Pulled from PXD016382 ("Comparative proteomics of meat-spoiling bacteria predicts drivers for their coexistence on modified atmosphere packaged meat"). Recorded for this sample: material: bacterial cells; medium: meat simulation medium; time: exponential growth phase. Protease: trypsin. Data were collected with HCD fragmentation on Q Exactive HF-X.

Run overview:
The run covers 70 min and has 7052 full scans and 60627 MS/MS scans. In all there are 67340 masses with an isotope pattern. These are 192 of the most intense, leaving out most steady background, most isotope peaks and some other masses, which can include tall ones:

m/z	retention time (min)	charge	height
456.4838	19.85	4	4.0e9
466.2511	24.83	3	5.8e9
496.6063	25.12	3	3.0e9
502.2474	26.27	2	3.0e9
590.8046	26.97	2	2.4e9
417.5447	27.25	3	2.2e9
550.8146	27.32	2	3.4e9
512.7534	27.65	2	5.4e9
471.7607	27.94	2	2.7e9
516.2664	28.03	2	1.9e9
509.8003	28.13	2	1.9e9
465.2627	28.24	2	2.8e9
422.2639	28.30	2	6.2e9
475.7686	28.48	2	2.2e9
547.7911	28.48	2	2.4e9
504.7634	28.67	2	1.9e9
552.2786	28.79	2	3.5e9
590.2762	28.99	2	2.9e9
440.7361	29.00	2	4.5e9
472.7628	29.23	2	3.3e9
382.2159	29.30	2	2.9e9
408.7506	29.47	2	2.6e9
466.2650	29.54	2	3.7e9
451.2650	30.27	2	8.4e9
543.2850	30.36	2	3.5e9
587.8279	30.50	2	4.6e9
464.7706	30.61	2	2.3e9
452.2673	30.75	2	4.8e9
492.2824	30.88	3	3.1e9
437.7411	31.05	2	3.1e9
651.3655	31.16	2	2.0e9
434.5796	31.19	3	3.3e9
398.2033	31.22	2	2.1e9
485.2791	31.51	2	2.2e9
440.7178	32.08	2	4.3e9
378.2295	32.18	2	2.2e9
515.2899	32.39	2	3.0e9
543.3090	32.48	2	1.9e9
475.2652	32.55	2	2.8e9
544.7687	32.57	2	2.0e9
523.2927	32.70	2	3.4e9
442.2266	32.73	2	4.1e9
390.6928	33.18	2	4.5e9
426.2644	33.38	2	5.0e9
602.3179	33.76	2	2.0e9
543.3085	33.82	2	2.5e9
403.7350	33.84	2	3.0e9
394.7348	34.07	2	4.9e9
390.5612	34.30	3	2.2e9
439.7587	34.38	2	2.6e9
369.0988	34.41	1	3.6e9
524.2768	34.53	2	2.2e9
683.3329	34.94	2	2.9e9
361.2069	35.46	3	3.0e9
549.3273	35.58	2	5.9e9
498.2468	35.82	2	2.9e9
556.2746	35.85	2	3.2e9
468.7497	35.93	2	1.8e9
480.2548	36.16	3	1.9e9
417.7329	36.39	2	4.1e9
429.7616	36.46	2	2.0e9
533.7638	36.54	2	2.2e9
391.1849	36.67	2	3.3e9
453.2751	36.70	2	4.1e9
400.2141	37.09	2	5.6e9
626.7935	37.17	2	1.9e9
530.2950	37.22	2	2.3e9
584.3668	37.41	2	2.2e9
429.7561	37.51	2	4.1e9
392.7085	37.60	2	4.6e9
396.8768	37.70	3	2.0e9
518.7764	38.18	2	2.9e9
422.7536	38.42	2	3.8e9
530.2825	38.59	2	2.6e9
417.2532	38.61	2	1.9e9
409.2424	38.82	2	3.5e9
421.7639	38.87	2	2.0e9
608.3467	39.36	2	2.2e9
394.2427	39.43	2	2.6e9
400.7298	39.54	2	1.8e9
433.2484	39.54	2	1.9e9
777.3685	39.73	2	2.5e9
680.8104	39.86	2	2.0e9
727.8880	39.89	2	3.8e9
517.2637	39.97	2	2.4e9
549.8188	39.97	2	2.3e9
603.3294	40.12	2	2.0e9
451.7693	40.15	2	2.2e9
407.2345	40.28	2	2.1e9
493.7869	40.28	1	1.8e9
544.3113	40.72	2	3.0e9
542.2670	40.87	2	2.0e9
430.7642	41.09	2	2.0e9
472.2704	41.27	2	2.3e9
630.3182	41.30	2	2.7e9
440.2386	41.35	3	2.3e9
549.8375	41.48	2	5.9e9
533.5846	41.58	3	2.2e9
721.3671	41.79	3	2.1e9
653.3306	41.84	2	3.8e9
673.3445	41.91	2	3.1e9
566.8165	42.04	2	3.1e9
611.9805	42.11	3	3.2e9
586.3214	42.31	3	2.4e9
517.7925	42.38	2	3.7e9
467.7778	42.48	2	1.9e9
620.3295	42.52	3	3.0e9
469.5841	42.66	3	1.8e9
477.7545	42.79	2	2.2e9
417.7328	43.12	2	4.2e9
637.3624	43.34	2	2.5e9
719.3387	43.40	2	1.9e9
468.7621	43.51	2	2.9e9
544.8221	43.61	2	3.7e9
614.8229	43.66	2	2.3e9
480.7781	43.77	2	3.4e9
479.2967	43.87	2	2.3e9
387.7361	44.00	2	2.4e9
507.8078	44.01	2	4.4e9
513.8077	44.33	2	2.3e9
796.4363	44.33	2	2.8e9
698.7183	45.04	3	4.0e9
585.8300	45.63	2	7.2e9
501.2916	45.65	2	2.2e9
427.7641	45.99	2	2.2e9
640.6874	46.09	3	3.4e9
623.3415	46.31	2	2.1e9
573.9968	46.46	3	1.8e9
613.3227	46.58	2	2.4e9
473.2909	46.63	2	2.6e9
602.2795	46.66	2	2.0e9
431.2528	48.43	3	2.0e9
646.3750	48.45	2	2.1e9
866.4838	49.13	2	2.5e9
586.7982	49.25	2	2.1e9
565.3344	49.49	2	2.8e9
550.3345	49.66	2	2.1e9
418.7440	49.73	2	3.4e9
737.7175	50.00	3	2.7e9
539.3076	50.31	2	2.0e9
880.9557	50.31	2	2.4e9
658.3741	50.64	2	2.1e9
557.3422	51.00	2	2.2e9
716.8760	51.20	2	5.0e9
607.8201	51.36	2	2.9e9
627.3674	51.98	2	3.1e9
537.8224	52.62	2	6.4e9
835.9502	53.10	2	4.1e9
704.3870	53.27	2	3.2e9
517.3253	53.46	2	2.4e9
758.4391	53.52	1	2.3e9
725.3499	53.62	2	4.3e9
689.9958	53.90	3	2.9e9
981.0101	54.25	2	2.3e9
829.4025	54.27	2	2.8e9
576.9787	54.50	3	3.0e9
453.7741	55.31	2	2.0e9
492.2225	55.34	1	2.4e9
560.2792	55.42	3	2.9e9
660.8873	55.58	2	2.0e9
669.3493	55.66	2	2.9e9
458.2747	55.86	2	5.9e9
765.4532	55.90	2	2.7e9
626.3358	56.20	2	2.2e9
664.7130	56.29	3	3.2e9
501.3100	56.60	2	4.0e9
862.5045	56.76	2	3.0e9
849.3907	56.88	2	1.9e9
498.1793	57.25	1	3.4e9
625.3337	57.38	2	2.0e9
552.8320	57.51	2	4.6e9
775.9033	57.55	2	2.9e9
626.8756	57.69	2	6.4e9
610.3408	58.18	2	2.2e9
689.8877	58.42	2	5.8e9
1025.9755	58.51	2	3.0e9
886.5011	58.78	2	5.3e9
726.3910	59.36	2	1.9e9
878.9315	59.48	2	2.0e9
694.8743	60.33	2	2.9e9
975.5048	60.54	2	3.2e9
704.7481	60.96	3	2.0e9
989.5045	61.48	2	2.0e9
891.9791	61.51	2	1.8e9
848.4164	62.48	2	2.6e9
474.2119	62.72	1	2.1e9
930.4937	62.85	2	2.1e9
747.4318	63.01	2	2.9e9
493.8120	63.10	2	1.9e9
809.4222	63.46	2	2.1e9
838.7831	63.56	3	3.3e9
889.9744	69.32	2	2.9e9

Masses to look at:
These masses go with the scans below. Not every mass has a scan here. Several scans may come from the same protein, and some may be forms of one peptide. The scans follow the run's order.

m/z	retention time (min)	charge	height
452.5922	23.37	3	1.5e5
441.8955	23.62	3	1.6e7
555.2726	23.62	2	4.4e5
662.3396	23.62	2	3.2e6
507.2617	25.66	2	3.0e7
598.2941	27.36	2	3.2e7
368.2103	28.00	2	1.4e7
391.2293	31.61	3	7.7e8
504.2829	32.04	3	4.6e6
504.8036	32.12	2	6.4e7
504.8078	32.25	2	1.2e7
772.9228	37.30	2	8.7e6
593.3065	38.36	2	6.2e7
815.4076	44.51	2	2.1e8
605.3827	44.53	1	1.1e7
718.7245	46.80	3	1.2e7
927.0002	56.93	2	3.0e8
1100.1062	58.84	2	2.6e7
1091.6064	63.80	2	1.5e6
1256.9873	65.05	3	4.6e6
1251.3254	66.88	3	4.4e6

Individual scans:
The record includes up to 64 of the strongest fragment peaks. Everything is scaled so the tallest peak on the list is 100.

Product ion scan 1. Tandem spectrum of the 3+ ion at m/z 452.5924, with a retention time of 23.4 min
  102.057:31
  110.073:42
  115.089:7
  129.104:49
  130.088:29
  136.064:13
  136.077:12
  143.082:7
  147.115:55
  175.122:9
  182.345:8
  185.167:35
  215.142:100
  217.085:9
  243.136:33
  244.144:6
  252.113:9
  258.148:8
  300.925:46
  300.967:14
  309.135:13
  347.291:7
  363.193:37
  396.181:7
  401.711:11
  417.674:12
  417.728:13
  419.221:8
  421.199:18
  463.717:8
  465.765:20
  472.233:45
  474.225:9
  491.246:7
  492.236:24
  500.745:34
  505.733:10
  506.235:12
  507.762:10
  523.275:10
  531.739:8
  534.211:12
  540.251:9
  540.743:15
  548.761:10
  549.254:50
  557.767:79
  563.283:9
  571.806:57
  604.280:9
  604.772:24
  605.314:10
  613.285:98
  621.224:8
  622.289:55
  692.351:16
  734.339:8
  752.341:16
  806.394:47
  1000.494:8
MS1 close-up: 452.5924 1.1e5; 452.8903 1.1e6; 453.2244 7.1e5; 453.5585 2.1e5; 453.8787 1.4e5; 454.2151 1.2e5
Assignments: none
Suggested sequence: no reliable match

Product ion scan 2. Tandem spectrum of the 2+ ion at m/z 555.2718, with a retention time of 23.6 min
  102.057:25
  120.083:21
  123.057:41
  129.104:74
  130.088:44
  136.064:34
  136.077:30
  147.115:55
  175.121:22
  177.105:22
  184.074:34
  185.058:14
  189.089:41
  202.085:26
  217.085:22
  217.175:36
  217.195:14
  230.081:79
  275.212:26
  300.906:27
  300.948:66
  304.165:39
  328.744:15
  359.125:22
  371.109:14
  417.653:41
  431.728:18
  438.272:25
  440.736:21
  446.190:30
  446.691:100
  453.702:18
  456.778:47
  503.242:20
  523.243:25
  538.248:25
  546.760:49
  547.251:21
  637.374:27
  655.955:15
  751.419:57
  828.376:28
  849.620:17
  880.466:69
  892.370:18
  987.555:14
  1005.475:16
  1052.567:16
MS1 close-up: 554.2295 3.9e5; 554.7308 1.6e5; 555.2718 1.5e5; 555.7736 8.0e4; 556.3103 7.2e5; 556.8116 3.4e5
Assignments: 147.115 = y1 | 275.212 = y2 | 438.272 = y3 | 637.374 = y5 | 751.419 = y6 | 880.466 = y7 | 440.736 = y7++ | 230.081 = b2 | 359.125 = b3 | 129.104 = y1-H2O | 130.088 = y1-NH3 | 431.728 = y7-H2O++ | 202.085 = a2 | 546.760 = p-NH3++ | 102.057 = imm E | 136.077 = imm Y
Suggested sequence: NDENAQYKK
Certainty: 99%
Could also be: none found
From: UDP-N-acetylmuramate--alanine ligase (KII88_01035, A0AB35FX59)

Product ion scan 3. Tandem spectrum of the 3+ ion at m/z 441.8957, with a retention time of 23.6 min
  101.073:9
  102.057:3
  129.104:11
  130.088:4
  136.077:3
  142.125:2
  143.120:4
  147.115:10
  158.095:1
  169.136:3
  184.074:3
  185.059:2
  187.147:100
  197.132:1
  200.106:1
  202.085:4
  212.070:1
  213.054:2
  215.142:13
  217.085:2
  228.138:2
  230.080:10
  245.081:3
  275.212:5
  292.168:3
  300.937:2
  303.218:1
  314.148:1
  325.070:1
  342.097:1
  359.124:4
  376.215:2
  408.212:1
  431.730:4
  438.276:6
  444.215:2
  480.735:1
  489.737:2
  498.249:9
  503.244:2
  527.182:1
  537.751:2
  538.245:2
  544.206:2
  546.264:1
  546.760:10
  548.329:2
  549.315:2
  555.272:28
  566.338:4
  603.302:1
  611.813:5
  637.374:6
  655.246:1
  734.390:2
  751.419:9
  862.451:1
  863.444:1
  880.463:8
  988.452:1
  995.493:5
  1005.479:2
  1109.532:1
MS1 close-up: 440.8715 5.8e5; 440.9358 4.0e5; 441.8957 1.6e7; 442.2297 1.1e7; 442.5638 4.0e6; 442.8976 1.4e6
Relative to scan 2, the neutral mass is about 214.14 Da heavier. The two peak together, so the shorter may have broken off the longer in the ion source. Shared peaks include that scan's y1, y2, y3, y5, y6 and y7. Moved by the same mass: scan 2's b2 to 444.215 (b4 here).
Assignments: 147.115 = y1 | 275.212 = y2 | 438.276 = y3 | 566.338 = y4 | 637.374 = y5 | 751.419 = y6 | 376.215 = y6++ | 880.463 = y7 | 995.493 = y8 | 498.249 = y8++ | 1109.532 = y9 | 555.272 = y9++ | 611.813 = y10++ | 408.212 = y10+++ | 215.142 = b2 | 444.215 = b4 | 129.104 = y1-H2O | 130.088 = y1-NH3 | 548.329 = y4-H2O | 549.315 = y4-NH3 | 734.390 = y6-NH3 | 862.451 = y7-H2O | 863.444 = y7-NH3 | 431.730 = y7-H2O++ | 489.737 = y8-NH3++ | 546.264 = y9-H2O++ | 546.760 = y9-NH3++ | 603.302 = y10-NH3++ | 197.132 = b2-H2O | 187.147 = a2 | 200.106 = internal AQ | 202.085 = internal ND-CO | 217.085 = internal DE-CO | 228.138 = internal LN | 230.080 = internal ND | 245.081 = internal DE | 292.168 = internal YK | 314.148 = internal NAQ | 359.124 = internal NDE | 101.073 = imm Q | 102.057 = imm E | 136.077 = imm Y
Suggested sequence: TLNDENAQYKK
Certainty: 99%
Could also be: none found
From: UDP-N-acetylmuramate--alanine ligase (KII88_01035, A0AB35FX59)

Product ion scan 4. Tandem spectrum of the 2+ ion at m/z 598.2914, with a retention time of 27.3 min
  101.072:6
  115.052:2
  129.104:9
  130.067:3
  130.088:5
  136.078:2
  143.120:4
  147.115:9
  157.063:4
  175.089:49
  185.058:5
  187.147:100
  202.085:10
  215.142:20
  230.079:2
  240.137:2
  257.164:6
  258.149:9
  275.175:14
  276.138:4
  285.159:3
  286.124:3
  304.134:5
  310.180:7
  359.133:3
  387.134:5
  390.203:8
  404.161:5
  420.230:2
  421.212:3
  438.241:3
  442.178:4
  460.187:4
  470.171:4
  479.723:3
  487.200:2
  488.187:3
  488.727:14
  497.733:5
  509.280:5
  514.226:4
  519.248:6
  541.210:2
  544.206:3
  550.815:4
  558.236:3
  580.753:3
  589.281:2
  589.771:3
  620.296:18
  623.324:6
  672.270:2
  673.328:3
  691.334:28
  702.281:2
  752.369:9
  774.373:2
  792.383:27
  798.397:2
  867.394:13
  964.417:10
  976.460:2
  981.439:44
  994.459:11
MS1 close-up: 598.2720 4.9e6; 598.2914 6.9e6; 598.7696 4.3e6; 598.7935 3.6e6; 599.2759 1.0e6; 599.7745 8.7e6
Against scan 3, the neutral mass is about 128.10 Da lighter. The peaks in common include scan 3's b2 and y1. Moved by the same mass: scan 3's y3 to 310.180 (y2 here), y4 to 438.241 (y3 here), y5 to 509.280 (y4 here), y6 to 623.324 (y5 here), y7 to 752.369 (y6 here).
Assignments: 147.115 = y1 | 310.180 = y2 | 438.241 = y3 | 509.280 = y4 | 623.324 = y5 | 752.369 = y6 | 867.394 = y7 | 981.439 = y8 | 215.142 = b2 | 129.104 = y1-H2O | 130.088 = y1-NH3 | 420.230 = y3-H2O | 421.212 = y3-NH3 | 964.417 = y8-NH3 | 187.147 = a2 | 589.281 = p-H2O++ | 202.085 = internal ND-CO | 230.079 = internal ND | 101.072 = imm Q | 136.078 = imm Y
Suggested sequence: TLNDENAQYK
Certainty: 99%
Could also be: none found
From: UDP-N-acetylmuramate--alanine ligase (KII88_01035, A0AB35FX59)

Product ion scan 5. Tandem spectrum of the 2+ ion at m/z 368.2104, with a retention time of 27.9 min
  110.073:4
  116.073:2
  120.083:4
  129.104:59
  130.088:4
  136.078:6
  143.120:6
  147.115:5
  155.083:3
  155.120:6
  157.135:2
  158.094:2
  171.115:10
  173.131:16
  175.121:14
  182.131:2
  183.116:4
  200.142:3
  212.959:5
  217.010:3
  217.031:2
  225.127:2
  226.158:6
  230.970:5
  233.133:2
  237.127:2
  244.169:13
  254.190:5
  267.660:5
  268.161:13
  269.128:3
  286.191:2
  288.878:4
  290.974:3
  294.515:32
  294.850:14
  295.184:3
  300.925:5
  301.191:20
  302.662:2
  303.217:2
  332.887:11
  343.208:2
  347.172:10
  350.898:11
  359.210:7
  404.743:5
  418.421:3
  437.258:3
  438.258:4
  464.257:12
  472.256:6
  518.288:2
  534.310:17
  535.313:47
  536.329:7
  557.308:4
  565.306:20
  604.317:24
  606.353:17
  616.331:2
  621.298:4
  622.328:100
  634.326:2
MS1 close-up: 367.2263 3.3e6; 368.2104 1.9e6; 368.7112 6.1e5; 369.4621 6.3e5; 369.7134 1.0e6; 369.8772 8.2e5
Assignments: 147.115 = y1 | 244.169 = y2 | 301.191 = y3 | 464.257 = y4 | 565.306 = y5 | 622.328 = y6 | 171.115 = b2 | 129.104 = y1-H2O | 130.088 = y1-NH3 | 226.158 = y2-H2O | 604.317 = y6-H2O | 302.662 = y6-H2O++ | 143.120 = a2 | 136.078 = imm Y
Suggested sequence: LGTYGPK
Certainty: 99%
Could also be: none found
From: Iron-containing alcohol dehydrogenase (KII88_06245, A0AB35G025)

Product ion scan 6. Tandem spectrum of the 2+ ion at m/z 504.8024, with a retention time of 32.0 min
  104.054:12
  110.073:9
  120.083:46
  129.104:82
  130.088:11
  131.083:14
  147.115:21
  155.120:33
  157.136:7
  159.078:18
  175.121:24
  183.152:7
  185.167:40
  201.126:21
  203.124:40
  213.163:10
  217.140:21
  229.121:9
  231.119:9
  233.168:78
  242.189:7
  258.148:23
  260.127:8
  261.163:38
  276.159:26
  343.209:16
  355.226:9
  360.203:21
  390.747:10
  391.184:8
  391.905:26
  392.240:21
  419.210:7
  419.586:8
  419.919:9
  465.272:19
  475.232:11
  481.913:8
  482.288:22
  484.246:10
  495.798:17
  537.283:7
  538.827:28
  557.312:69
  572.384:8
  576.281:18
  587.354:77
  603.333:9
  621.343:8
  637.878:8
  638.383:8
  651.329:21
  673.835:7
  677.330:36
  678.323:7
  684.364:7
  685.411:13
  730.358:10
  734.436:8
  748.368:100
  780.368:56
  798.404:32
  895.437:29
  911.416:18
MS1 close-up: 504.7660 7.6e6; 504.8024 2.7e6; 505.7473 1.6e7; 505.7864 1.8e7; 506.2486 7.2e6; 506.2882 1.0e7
Assignments: 147.115 = y1 | 572.384 = y5 | 355.226 = y6++ | 390.747 = y7++ | 229.121 = b2 | 621.343 = b6 | 734.436 = b7 | 129.104 = y1-H2O | 130.088 = y1-NH3 | 258.148 = y2-NH3 | 419.210 = b4-H2O | 603.333 = b6-H2O | 201.126 = a2 | 495.798 = p-H2O++ | 110.073 = imm H
Suggested sequence: EVAHLAIQK
Certainty: 90%
Could also be: none found
From: Iron-containing alcohol dehydrogenase (KII88_06245, A0AB35G025)
Likely also present: IFATTDANR, 2+, precursor 504.77. Ions: 175.121 = y1 | 261.163 = b2 | 360.203 = y3 | 475.232 = y4 | 576.281 = y5 | 677.330 = y6 | 748.368 = y7 | 895.437 = y8

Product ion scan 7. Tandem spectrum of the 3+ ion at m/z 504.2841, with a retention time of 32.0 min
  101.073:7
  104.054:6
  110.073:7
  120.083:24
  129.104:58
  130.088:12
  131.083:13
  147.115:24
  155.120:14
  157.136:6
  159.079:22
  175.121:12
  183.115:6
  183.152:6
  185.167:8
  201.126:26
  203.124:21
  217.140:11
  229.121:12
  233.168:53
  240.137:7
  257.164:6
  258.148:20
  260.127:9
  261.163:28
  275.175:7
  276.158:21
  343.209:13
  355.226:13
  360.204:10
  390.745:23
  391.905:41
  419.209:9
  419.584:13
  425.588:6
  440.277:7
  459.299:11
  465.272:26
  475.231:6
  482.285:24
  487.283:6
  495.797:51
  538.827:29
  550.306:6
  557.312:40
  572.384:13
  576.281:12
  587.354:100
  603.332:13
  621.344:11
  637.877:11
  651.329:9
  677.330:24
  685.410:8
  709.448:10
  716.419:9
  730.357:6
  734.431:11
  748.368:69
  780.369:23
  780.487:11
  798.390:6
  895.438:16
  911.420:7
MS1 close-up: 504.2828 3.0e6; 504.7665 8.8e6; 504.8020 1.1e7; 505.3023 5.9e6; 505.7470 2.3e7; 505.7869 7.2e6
Against scan 6, this peptide measures about 502.24 Da heavier. Recurring here: scan 6's y1, y5, y6++ and y7++.
Assignments: 147.115 = y1 | 275.175 = y2 | 459.299 = y4 | 572.384 = y5 | 709.448 = y6 | 355.226 = y6++ | 780.487 = y7 | 390.745 = y7++ | 440.277 = y8++ | 159.079 = b2 | 260.127 = b3 | 129.104 = y1-H2O | 130.088 = y1-NH3 | 257.164 = y2-H2O | 258.148 = y2-NH3 | 495.797 = y9-H2O++ | 131.083 = a2 | 101.073 = imm Q | 110.073 = imm H
Suggested sequence: TGTDKEVAHLAIQK
Certainty: 99%
Could also be: none found
From: Iron-containing alcohol dehydrogenase (KII88_06245, A0AB35G025)

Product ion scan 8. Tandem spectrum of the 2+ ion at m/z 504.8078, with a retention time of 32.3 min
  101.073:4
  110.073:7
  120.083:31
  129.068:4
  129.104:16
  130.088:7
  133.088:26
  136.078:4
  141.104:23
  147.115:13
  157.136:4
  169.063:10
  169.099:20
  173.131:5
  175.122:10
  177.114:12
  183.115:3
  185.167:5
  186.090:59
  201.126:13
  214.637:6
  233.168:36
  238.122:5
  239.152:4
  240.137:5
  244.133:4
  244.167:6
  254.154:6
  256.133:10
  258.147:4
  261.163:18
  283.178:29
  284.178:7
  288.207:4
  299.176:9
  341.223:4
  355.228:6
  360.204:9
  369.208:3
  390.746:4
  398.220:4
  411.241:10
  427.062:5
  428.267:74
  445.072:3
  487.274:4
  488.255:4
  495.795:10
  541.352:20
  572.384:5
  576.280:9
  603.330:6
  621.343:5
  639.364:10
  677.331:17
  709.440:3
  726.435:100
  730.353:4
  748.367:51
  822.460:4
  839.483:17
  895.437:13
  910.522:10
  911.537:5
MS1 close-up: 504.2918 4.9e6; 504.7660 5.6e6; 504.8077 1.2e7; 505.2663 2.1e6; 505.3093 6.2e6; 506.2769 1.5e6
Same precursor as scan 6 and at about the same time. Shared peaks include that scan's b6, y1, y5, y6++ and y7++.
Assignments: 147.115 = y1 | 572.384 = y5 | 709.440 = y6 | 355.228 = y6++ | 390.746 = y7++ | 621.343 = b6 | 129.104 = y1-H2O | 130.088 = y1-NH3 | 258.147 = y2-NH3 | 603.330 = b6-H2O | 201.126 = a2 | 495.795 = p-H2O++ | 101.073 = imm Q | 110.073 = imm H
Suggested sequence: EVAHLAIQK
Certainty: 65%
Could also be: none of these, probability 35%
From: Iron-containing alcohol dehydrogenase (KII88_06245, A0AB35G025), if the peptide is right

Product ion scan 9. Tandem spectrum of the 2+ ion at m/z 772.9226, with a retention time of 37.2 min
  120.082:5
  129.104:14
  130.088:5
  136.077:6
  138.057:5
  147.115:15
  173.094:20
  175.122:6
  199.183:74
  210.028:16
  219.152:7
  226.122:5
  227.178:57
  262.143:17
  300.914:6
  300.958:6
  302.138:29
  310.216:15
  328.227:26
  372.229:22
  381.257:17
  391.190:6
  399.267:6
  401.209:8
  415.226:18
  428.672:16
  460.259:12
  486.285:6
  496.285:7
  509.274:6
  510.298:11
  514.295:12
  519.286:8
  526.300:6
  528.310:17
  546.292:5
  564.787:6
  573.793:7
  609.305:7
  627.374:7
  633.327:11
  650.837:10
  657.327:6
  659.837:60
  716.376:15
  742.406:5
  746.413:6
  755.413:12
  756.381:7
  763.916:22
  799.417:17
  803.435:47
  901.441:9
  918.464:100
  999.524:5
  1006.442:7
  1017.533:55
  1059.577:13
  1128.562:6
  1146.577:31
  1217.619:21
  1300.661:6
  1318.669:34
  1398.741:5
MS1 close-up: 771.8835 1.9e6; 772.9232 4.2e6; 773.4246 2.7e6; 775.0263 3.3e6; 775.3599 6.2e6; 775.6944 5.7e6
Assignments: none
Suggested sequence: no confident match

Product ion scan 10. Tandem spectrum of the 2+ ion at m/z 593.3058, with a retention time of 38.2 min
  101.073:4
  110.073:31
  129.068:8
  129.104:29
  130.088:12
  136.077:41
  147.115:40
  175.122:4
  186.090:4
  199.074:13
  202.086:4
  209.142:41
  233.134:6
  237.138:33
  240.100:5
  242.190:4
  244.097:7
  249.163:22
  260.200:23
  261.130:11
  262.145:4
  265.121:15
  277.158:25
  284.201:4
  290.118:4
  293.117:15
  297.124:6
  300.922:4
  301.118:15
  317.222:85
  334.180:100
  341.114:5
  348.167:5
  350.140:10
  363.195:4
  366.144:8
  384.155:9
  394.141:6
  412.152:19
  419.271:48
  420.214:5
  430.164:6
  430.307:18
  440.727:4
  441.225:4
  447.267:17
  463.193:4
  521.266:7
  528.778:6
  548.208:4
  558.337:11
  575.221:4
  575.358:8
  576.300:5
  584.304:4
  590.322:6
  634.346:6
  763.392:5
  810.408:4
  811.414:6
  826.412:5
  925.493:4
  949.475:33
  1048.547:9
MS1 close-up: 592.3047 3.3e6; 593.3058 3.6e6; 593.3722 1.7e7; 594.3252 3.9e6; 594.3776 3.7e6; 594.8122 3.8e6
Assignments: 147.115 = y1 | 262.145 = y2 | 363.195 = y3 | 420.214 = y4 | 521.266 = y5 | 634.346 = y6 | 763.392 = y7 | 949.475 = y8 | 1048.547 = y9 | 237.138 = b2 | 129.104 = y1-H2O | 130.088 = y1-NH3 | 209.142 = a2 | 584.304 = p-H2O++ | 110.073 = imm H
Suggested sequence: HVWELTGTDK
Certainty: 99%
Could also be: none found
From: Iron-containing alcohol dehydrogenase (KII88_06245, A0AB35G025)

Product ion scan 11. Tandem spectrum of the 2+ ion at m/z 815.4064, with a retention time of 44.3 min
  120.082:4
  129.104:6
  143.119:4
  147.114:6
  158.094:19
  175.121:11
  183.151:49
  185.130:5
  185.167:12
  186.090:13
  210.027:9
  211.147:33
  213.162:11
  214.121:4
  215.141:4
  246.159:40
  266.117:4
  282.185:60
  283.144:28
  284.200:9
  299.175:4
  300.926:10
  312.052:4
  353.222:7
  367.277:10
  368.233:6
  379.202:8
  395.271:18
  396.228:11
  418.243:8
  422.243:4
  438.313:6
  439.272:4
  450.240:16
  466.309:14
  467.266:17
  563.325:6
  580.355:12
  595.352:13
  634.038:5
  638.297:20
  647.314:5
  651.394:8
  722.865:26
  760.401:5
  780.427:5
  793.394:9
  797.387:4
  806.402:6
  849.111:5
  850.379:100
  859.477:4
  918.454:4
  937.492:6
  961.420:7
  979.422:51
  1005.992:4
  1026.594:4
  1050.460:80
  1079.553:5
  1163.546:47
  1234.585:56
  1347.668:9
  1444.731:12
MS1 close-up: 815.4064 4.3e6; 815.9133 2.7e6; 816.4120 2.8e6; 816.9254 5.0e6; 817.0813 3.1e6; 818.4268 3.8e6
Assignments: 175.121 = y1 | 246.159 = y2 | 638.297 = y5 | 850.379 = y7 | 979.422 = y8 | 1050.460 = y9 | 1163.546 = y10 | 1234.585 = y11 | 1347.668 = y12 | 1444.731 = y13 | 722.865 = y13++ | 186.090 = b2 | 283.144 = b3 | 396.228 = b4 | 467.266 = b5 | 580.355 = b6 | 651.394 = b7 | 780.427 = b8 | 961.420 = y8-H2O | 266.117 = b3-NH3 | 379.202 = b4-NH3 | 450.240 = b5-NH3 | 563.325 = b6-NH3 | 859.477 = b9-H2O | 158.094 = a2 | 368.233 = a4 | 439.272 = a5 | 806.402 = p-H2O++ | 183.151 = internal PI-CO | 185.130 = internal IA | 211.147 = internal PI | 282.185 = internal API | 353.222 = internal APIA | 395.271 = internal PIAL | 466.309 = internal PIALA | 595.352 = internal PIALAE
Suggested sequence: NAPIALAEPDNYDAR
Certainty: 99%
Could also be: none found
From: Iron-containing alcohol dehydrogenase (KII88_06245, A0AB35G025)

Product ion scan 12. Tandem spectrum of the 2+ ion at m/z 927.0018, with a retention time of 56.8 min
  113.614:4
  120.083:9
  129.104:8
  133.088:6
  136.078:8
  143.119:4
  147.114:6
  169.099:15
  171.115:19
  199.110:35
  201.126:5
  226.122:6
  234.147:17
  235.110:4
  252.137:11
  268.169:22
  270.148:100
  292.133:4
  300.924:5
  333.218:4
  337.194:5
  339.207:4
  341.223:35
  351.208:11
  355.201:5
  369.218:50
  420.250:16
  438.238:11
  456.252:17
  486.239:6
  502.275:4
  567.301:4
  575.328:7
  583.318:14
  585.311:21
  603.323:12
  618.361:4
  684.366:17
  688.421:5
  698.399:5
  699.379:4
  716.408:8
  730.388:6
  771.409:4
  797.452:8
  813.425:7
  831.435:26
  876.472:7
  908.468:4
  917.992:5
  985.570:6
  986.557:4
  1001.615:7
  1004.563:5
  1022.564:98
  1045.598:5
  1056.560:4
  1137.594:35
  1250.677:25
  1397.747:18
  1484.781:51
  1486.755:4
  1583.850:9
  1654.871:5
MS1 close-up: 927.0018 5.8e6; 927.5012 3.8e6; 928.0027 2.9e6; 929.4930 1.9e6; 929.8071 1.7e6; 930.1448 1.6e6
Assignments: 147.114 = y1 | 234.147 = y2 | 333.218 = y3 | 420.250 = y4 | 583.318 = y5 | 684.366 = y6 | 797.452 = y7 | 1022.564 = y9 | 1137.594 = y10 | 1250.677 = y11 | 1397.747 = y12 | 699.379 = y12++ | 1484.781 = y13 | 1583.850 = y14 | 876.472 = y16++ | 199.110 = b2 | 270.148 = b3 | 369.218 = b4 | 456.252 = b5 | 603.323 = b6 | 716.408 = b7 | 831.435 = b8 | 129.104 = y1-H2O | 252.137 = b3-H2O | 351.208 = b4-H2O | 438.238 = b5-H2O | 585.311 = b6-H2O | 698.399 = b7-H2O | 813.425 = b8-H2O | 171.115 = a2 | 341.223 = a4 | 575.328 = a6 | 917.992 = p-H2O++ | 169.099 = internal PA | 226.122 = internal PQ | 235.110 = internal SF | 268.169 = internal PAV | 339.207 = internal PQL | 355.201 = internal PAVS | 502.275 = internal PAVSF | 120.083 = imm F | 136.078 = imm Y
Suggested sequence: TPAVSFLDPQLTYSVSK
Certainty: 99%
Could also be: none found
From: Iron-containing alcohol dehydrogenase (KII88_06245, A0AB35G025)

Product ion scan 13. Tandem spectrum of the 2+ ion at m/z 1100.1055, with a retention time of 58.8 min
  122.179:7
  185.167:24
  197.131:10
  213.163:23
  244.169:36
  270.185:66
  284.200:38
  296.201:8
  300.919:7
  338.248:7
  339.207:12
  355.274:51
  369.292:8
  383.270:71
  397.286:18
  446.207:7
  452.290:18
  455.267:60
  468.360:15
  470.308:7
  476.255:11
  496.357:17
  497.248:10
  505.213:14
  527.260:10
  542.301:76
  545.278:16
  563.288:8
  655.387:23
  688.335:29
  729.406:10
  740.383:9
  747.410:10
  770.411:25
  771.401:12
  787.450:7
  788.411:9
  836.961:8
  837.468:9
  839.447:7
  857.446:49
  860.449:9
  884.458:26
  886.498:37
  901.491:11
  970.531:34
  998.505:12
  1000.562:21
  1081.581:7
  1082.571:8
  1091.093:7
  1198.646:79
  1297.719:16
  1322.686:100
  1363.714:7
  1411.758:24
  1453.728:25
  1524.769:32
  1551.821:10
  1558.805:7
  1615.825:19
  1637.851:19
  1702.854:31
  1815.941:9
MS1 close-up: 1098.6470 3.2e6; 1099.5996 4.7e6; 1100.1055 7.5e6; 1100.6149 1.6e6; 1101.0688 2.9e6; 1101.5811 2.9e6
Assignments: 244.169 = y2 | 455.267 = y4 | 542.301 = y5 | 655.387 = y6 | 770.411 = y7 | 857.446 = y8 | 970.531 = y9 | 1198.646 = y11 | 1297.719 = y12 | 1411.758 = y13 | 1558.805 = y14 | 1615.825 = y15 | 1702.854 = y16 | 1815.941 = y17 | 213.163 = b2 | 270.185 = b3 | 383.270 = b4 | 496.357 = b5 | 787.450 = b8 | 901.491 = b9 | 1000.562 = b10 | 1551.821 = y15-CH4SO | 884.458 = b9-NH3 | 185.167 = a2 | 355.274 = a4 | 468.360 = a5 | 1091.093 = p-NH3++ | 284.200 = internal IGL | 397.286 = internal IGLL
Suggested sequence: VIGLLSGM[Oxidation]NVVELSDISPNPK at M+1
Certainty: 99%
Could also be: none found
From: Iron-containing alcohol dehydrogenase (KII88_06245, A0AB35G025)

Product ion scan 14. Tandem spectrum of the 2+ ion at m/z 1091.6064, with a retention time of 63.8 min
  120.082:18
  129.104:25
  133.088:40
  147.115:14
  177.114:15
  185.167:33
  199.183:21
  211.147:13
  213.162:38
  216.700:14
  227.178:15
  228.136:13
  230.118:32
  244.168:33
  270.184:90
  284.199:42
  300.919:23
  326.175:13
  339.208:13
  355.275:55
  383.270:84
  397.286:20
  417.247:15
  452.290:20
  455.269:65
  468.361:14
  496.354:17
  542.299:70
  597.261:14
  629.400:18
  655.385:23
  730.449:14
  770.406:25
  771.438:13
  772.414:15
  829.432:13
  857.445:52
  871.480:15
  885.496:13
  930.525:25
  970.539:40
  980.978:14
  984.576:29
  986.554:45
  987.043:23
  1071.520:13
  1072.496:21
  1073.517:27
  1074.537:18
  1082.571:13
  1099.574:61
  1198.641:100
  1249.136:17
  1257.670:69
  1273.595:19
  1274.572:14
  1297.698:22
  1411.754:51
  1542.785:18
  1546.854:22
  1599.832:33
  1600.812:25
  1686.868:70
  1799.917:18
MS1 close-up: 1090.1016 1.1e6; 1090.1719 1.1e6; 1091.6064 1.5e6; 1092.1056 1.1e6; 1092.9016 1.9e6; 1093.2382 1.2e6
Assignments: 147.115 = y1 | 244.168 = y2 | 455.269 = y4 | 542.299 = y5 | 655.385 = y6 | 770.406 = y7 | 857.445 = y8 | 970.539 = y9 | 1099.574 = y10 | 1198.641 = y11 | 1297.698 = y12 | 1411.754 = y13 | 1542.785 = y14 | 1599.832 = y15 | 1686.868 = y16 | 1799.917 = y17 | 213.162 = b2 | 270.184 = b3 | 383.270 = b4 | 496.354 = b5 | 885.496 = b9 | 984.576 = b10 | 129.104 = y1-H2O | 185.167 = a2 | 355.275 = a4 | 468.361 = a5 | 199.183 = internal LL-CO | 227.178 = internal LL | 284.199 = internal IGL | 397.286 = internal IGLL
Suggested sequence: VIGLLSGMNVVELSDISPNPK
Certainty: 99%
Could also be: none found
From: Iron-containing alcohol dehydrogenase (KII88_06245, A0AB35G025)

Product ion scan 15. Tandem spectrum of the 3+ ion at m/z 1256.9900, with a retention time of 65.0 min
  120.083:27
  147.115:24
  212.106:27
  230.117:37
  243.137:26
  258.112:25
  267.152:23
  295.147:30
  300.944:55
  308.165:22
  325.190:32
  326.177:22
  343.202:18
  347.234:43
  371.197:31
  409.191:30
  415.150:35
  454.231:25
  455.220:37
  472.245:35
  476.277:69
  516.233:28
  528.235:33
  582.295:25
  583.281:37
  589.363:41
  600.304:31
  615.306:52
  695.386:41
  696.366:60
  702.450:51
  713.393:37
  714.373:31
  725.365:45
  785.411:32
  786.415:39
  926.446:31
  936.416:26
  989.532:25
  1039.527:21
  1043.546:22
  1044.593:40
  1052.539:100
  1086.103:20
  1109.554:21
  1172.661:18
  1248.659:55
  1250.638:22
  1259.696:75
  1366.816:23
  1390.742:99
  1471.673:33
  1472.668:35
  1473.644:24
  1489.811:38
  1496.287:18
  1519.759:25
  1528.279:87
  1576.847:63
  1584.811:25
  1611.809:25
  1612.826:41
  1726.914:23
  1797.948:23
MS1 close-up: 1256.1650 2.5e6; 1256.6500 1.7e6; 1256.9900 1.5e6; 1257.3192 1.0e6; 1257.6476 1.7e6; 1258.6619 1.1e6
Assignments: 147.115 = y1 | 725.365 = y6 | 926.446 = y8 | 1039.527 = y9 | 1528.279 = y29++ | 1584.811 = y30++ | 230.117 = b2 | 343.202 = b3 | 472.245 = b4 | 600.304 = b5 | 713.393 = b6 | 1496.287 = y29-CH4SO++ | 1519.759 = y29-NH3++ | 212.106 = b2-H2O | 325.190 = b3-H2O | 326.177 = b3-NH3 | 454.231 = b4-H2O | 455.220 = b4-NH3 | 582.295 = b5-H2O | 583.281 = b5-NH3 | 695.386 = b6-H2O | 696.366 = b6-NH3 | 1250.638 = p-H2O+++ | 371.197 = internal IEQ
Suggested sequence: QTIEQLPLVDILTLSATGTEM[Oxidation]NTGSVISNPDTHQK at M+1
Certainty: 90%
Could also be: none found
From: Iron-containing alcohol dehydrogenase (KII88_06245, A0AB35G025)

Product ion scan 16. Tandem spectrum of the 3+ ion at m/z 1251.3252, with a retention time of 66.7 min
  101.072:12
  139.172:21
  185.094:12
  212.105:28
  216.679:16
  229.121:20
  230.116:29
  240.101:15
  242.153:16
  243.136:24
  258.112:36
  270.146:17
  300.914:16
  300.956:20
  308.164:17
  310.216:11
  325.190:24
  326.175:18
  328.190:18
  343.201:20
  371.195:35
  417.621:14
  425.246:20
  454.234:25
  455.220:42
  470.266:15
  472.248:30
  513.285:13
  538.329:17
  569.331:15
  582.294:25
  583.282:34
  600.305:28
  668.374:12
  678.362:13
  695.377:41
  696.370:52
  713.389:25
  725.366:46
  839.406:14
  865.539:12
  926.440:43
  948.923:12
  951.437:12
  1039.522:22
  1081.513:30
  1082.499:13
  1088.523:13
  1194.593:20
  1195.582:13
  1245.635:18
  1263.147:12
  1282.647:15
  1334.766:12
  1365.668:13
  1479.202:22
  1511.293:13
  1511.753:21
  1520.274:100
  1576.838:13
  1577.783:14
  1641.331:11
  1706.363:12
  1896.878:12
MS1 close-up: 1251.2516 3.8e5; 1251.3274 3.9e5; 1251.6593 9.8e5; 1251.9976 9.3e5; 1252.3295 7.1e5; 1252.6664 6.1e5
Assignments: 513.285 = y4 | 725.366 = y6 | 839.406 = y7 | 926.440 = y8 | 1039.522 = y9 | 1282.647 = y12 | 1365.668 = y26++ | 1520.274 = y29++ | 1576.838 = y30++ | 230.116 = b2 | 343.201 = b3 | 472.248 = b4 | 600.305 = b5 | 713.389 = b6 | 1511.293 = y29-H2O++ | 1511.753 = y29-NH3++ | 212.105 = b2-H2O | 325.190 = b3-H2O | 326.175 = b3-NH3 | 454.234 = b4-H2O | 455.220 = b4-NH3 | 582.294 = b5-H2O | 583.282 = b5-NH3 | 695.377 = b6-H2O | 696.370 = b6-NH3 | 101.072 = a1 | 1245.635 = p-NH3+++ | 229.121 = internal DI | 240.101 = internal EQ-H2O | 242.153 = internal QL | 243.136 = internal IE | 258.112 = internal EQ | 310.216 = internal PLV | 328.190 = internal LVD | 371.195 = internal IEQ | 425.246 = internal PLVD | 538.329 = internal PLVDI
Suggested sequence: QTIEQLPLVDILTLSATGTEMNTGSVISNPDTHQK
Certainty: 90%
Could also be: none found
From: Iron-containing alcohol dehydrogenase (KII88_06245, A0AB35G025)

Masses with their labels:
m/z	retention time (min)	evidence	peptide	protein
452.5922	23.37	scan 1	unknown	-
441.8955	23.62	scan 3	TLNDENAQYKK	UDP-N-acetylmuramate--alanine ligase (A0AB35FX59)
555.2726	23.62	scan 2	NDENAQYKK	UDP-N-acetylmuramate--alanine ligase (A0AB35FX59)
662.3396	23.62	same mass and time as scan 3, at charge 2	TLNDENAQYKK	UDP-N-acetylmuramate--alanine ligase (A0AB35FX59)
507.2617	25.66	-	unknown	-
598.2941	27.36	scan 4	TLNDENAQYK	UDP-N-acetylmuramate--alanine ligase (A0AB35FX59)
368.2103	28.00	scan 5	LGTYGPK	Iron-containing alcohol dehydrogenase (A0AB35G025)
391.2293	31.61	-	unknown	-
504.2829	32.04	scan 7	TGTDKEVAHLAIQK	Iron-containing alcohol dehydrogenase (A0AB35G025)
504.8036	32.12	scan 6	EVAHLAIQK	Iron-containing alcohol dehydrogenase (A0AB35G025)
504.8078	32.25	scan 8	EVAHLAIQK (uncertain)	Iron-containing alcohol dehydrogenase (A0AB35G025), if the peptide is right
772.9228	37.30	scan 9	unknown	-
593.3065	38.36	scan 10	HVWELTGTDK	Iron-containing alcohol dehydrogenase (A0AB35G025)
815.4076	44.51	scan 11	NAPIALAEPDNYDAR	Iron-containing alcohol dehydrogenase (A0AB35G025)
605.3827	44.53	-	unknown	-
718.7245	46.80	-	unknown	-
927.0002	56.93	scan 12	TPAVSFLDPQLTYSVSK	Iron-containing alcohol dehydrogenase (A0AB35G025)
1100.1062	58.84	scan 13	VIGLLSGM[Oxidation]NVVELSDISPNPK at M+1	Iron-containing alcohol dehydrogenase (A0AB35G025)
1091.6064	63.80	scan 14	VIGLLSGMNVVELSDISPNPK	Iron-containing alcohol dehydrogenase (A0AB35G025)
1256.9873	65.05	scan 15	QTIEQLPLVDILTLSATGTEM[Oxidation]NTGSVISNPDTHQK at M+1	Iron-containing alcohol dehydrogenase (A0AB35G025)
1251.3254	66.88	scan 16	QTIEQLPLVDILTLSATGTEMNTGSVISNPDTHQK	Iron-containing alcohol dehydrogenase (A0AB35G025)

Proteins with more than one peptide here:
- Scans 2, 3 and 4: 3 peptides of UDP-N-acetylmuramate--alanine ligase (KII88_01035, A0AB35FX59). These scans cover residues 16-26 of its 47 residues.
- Scans 5, 6, 7, 10, 11, 12, 13, 14, 15 and 16: 8 peptides of Iron-containing alcohol dehydrogenase (KII88_06245, A0AB35G025). These scans cover residues 52-72, 127-185, 226-240 and 310-328 of its 394 residues. Scan 8 may belong here too.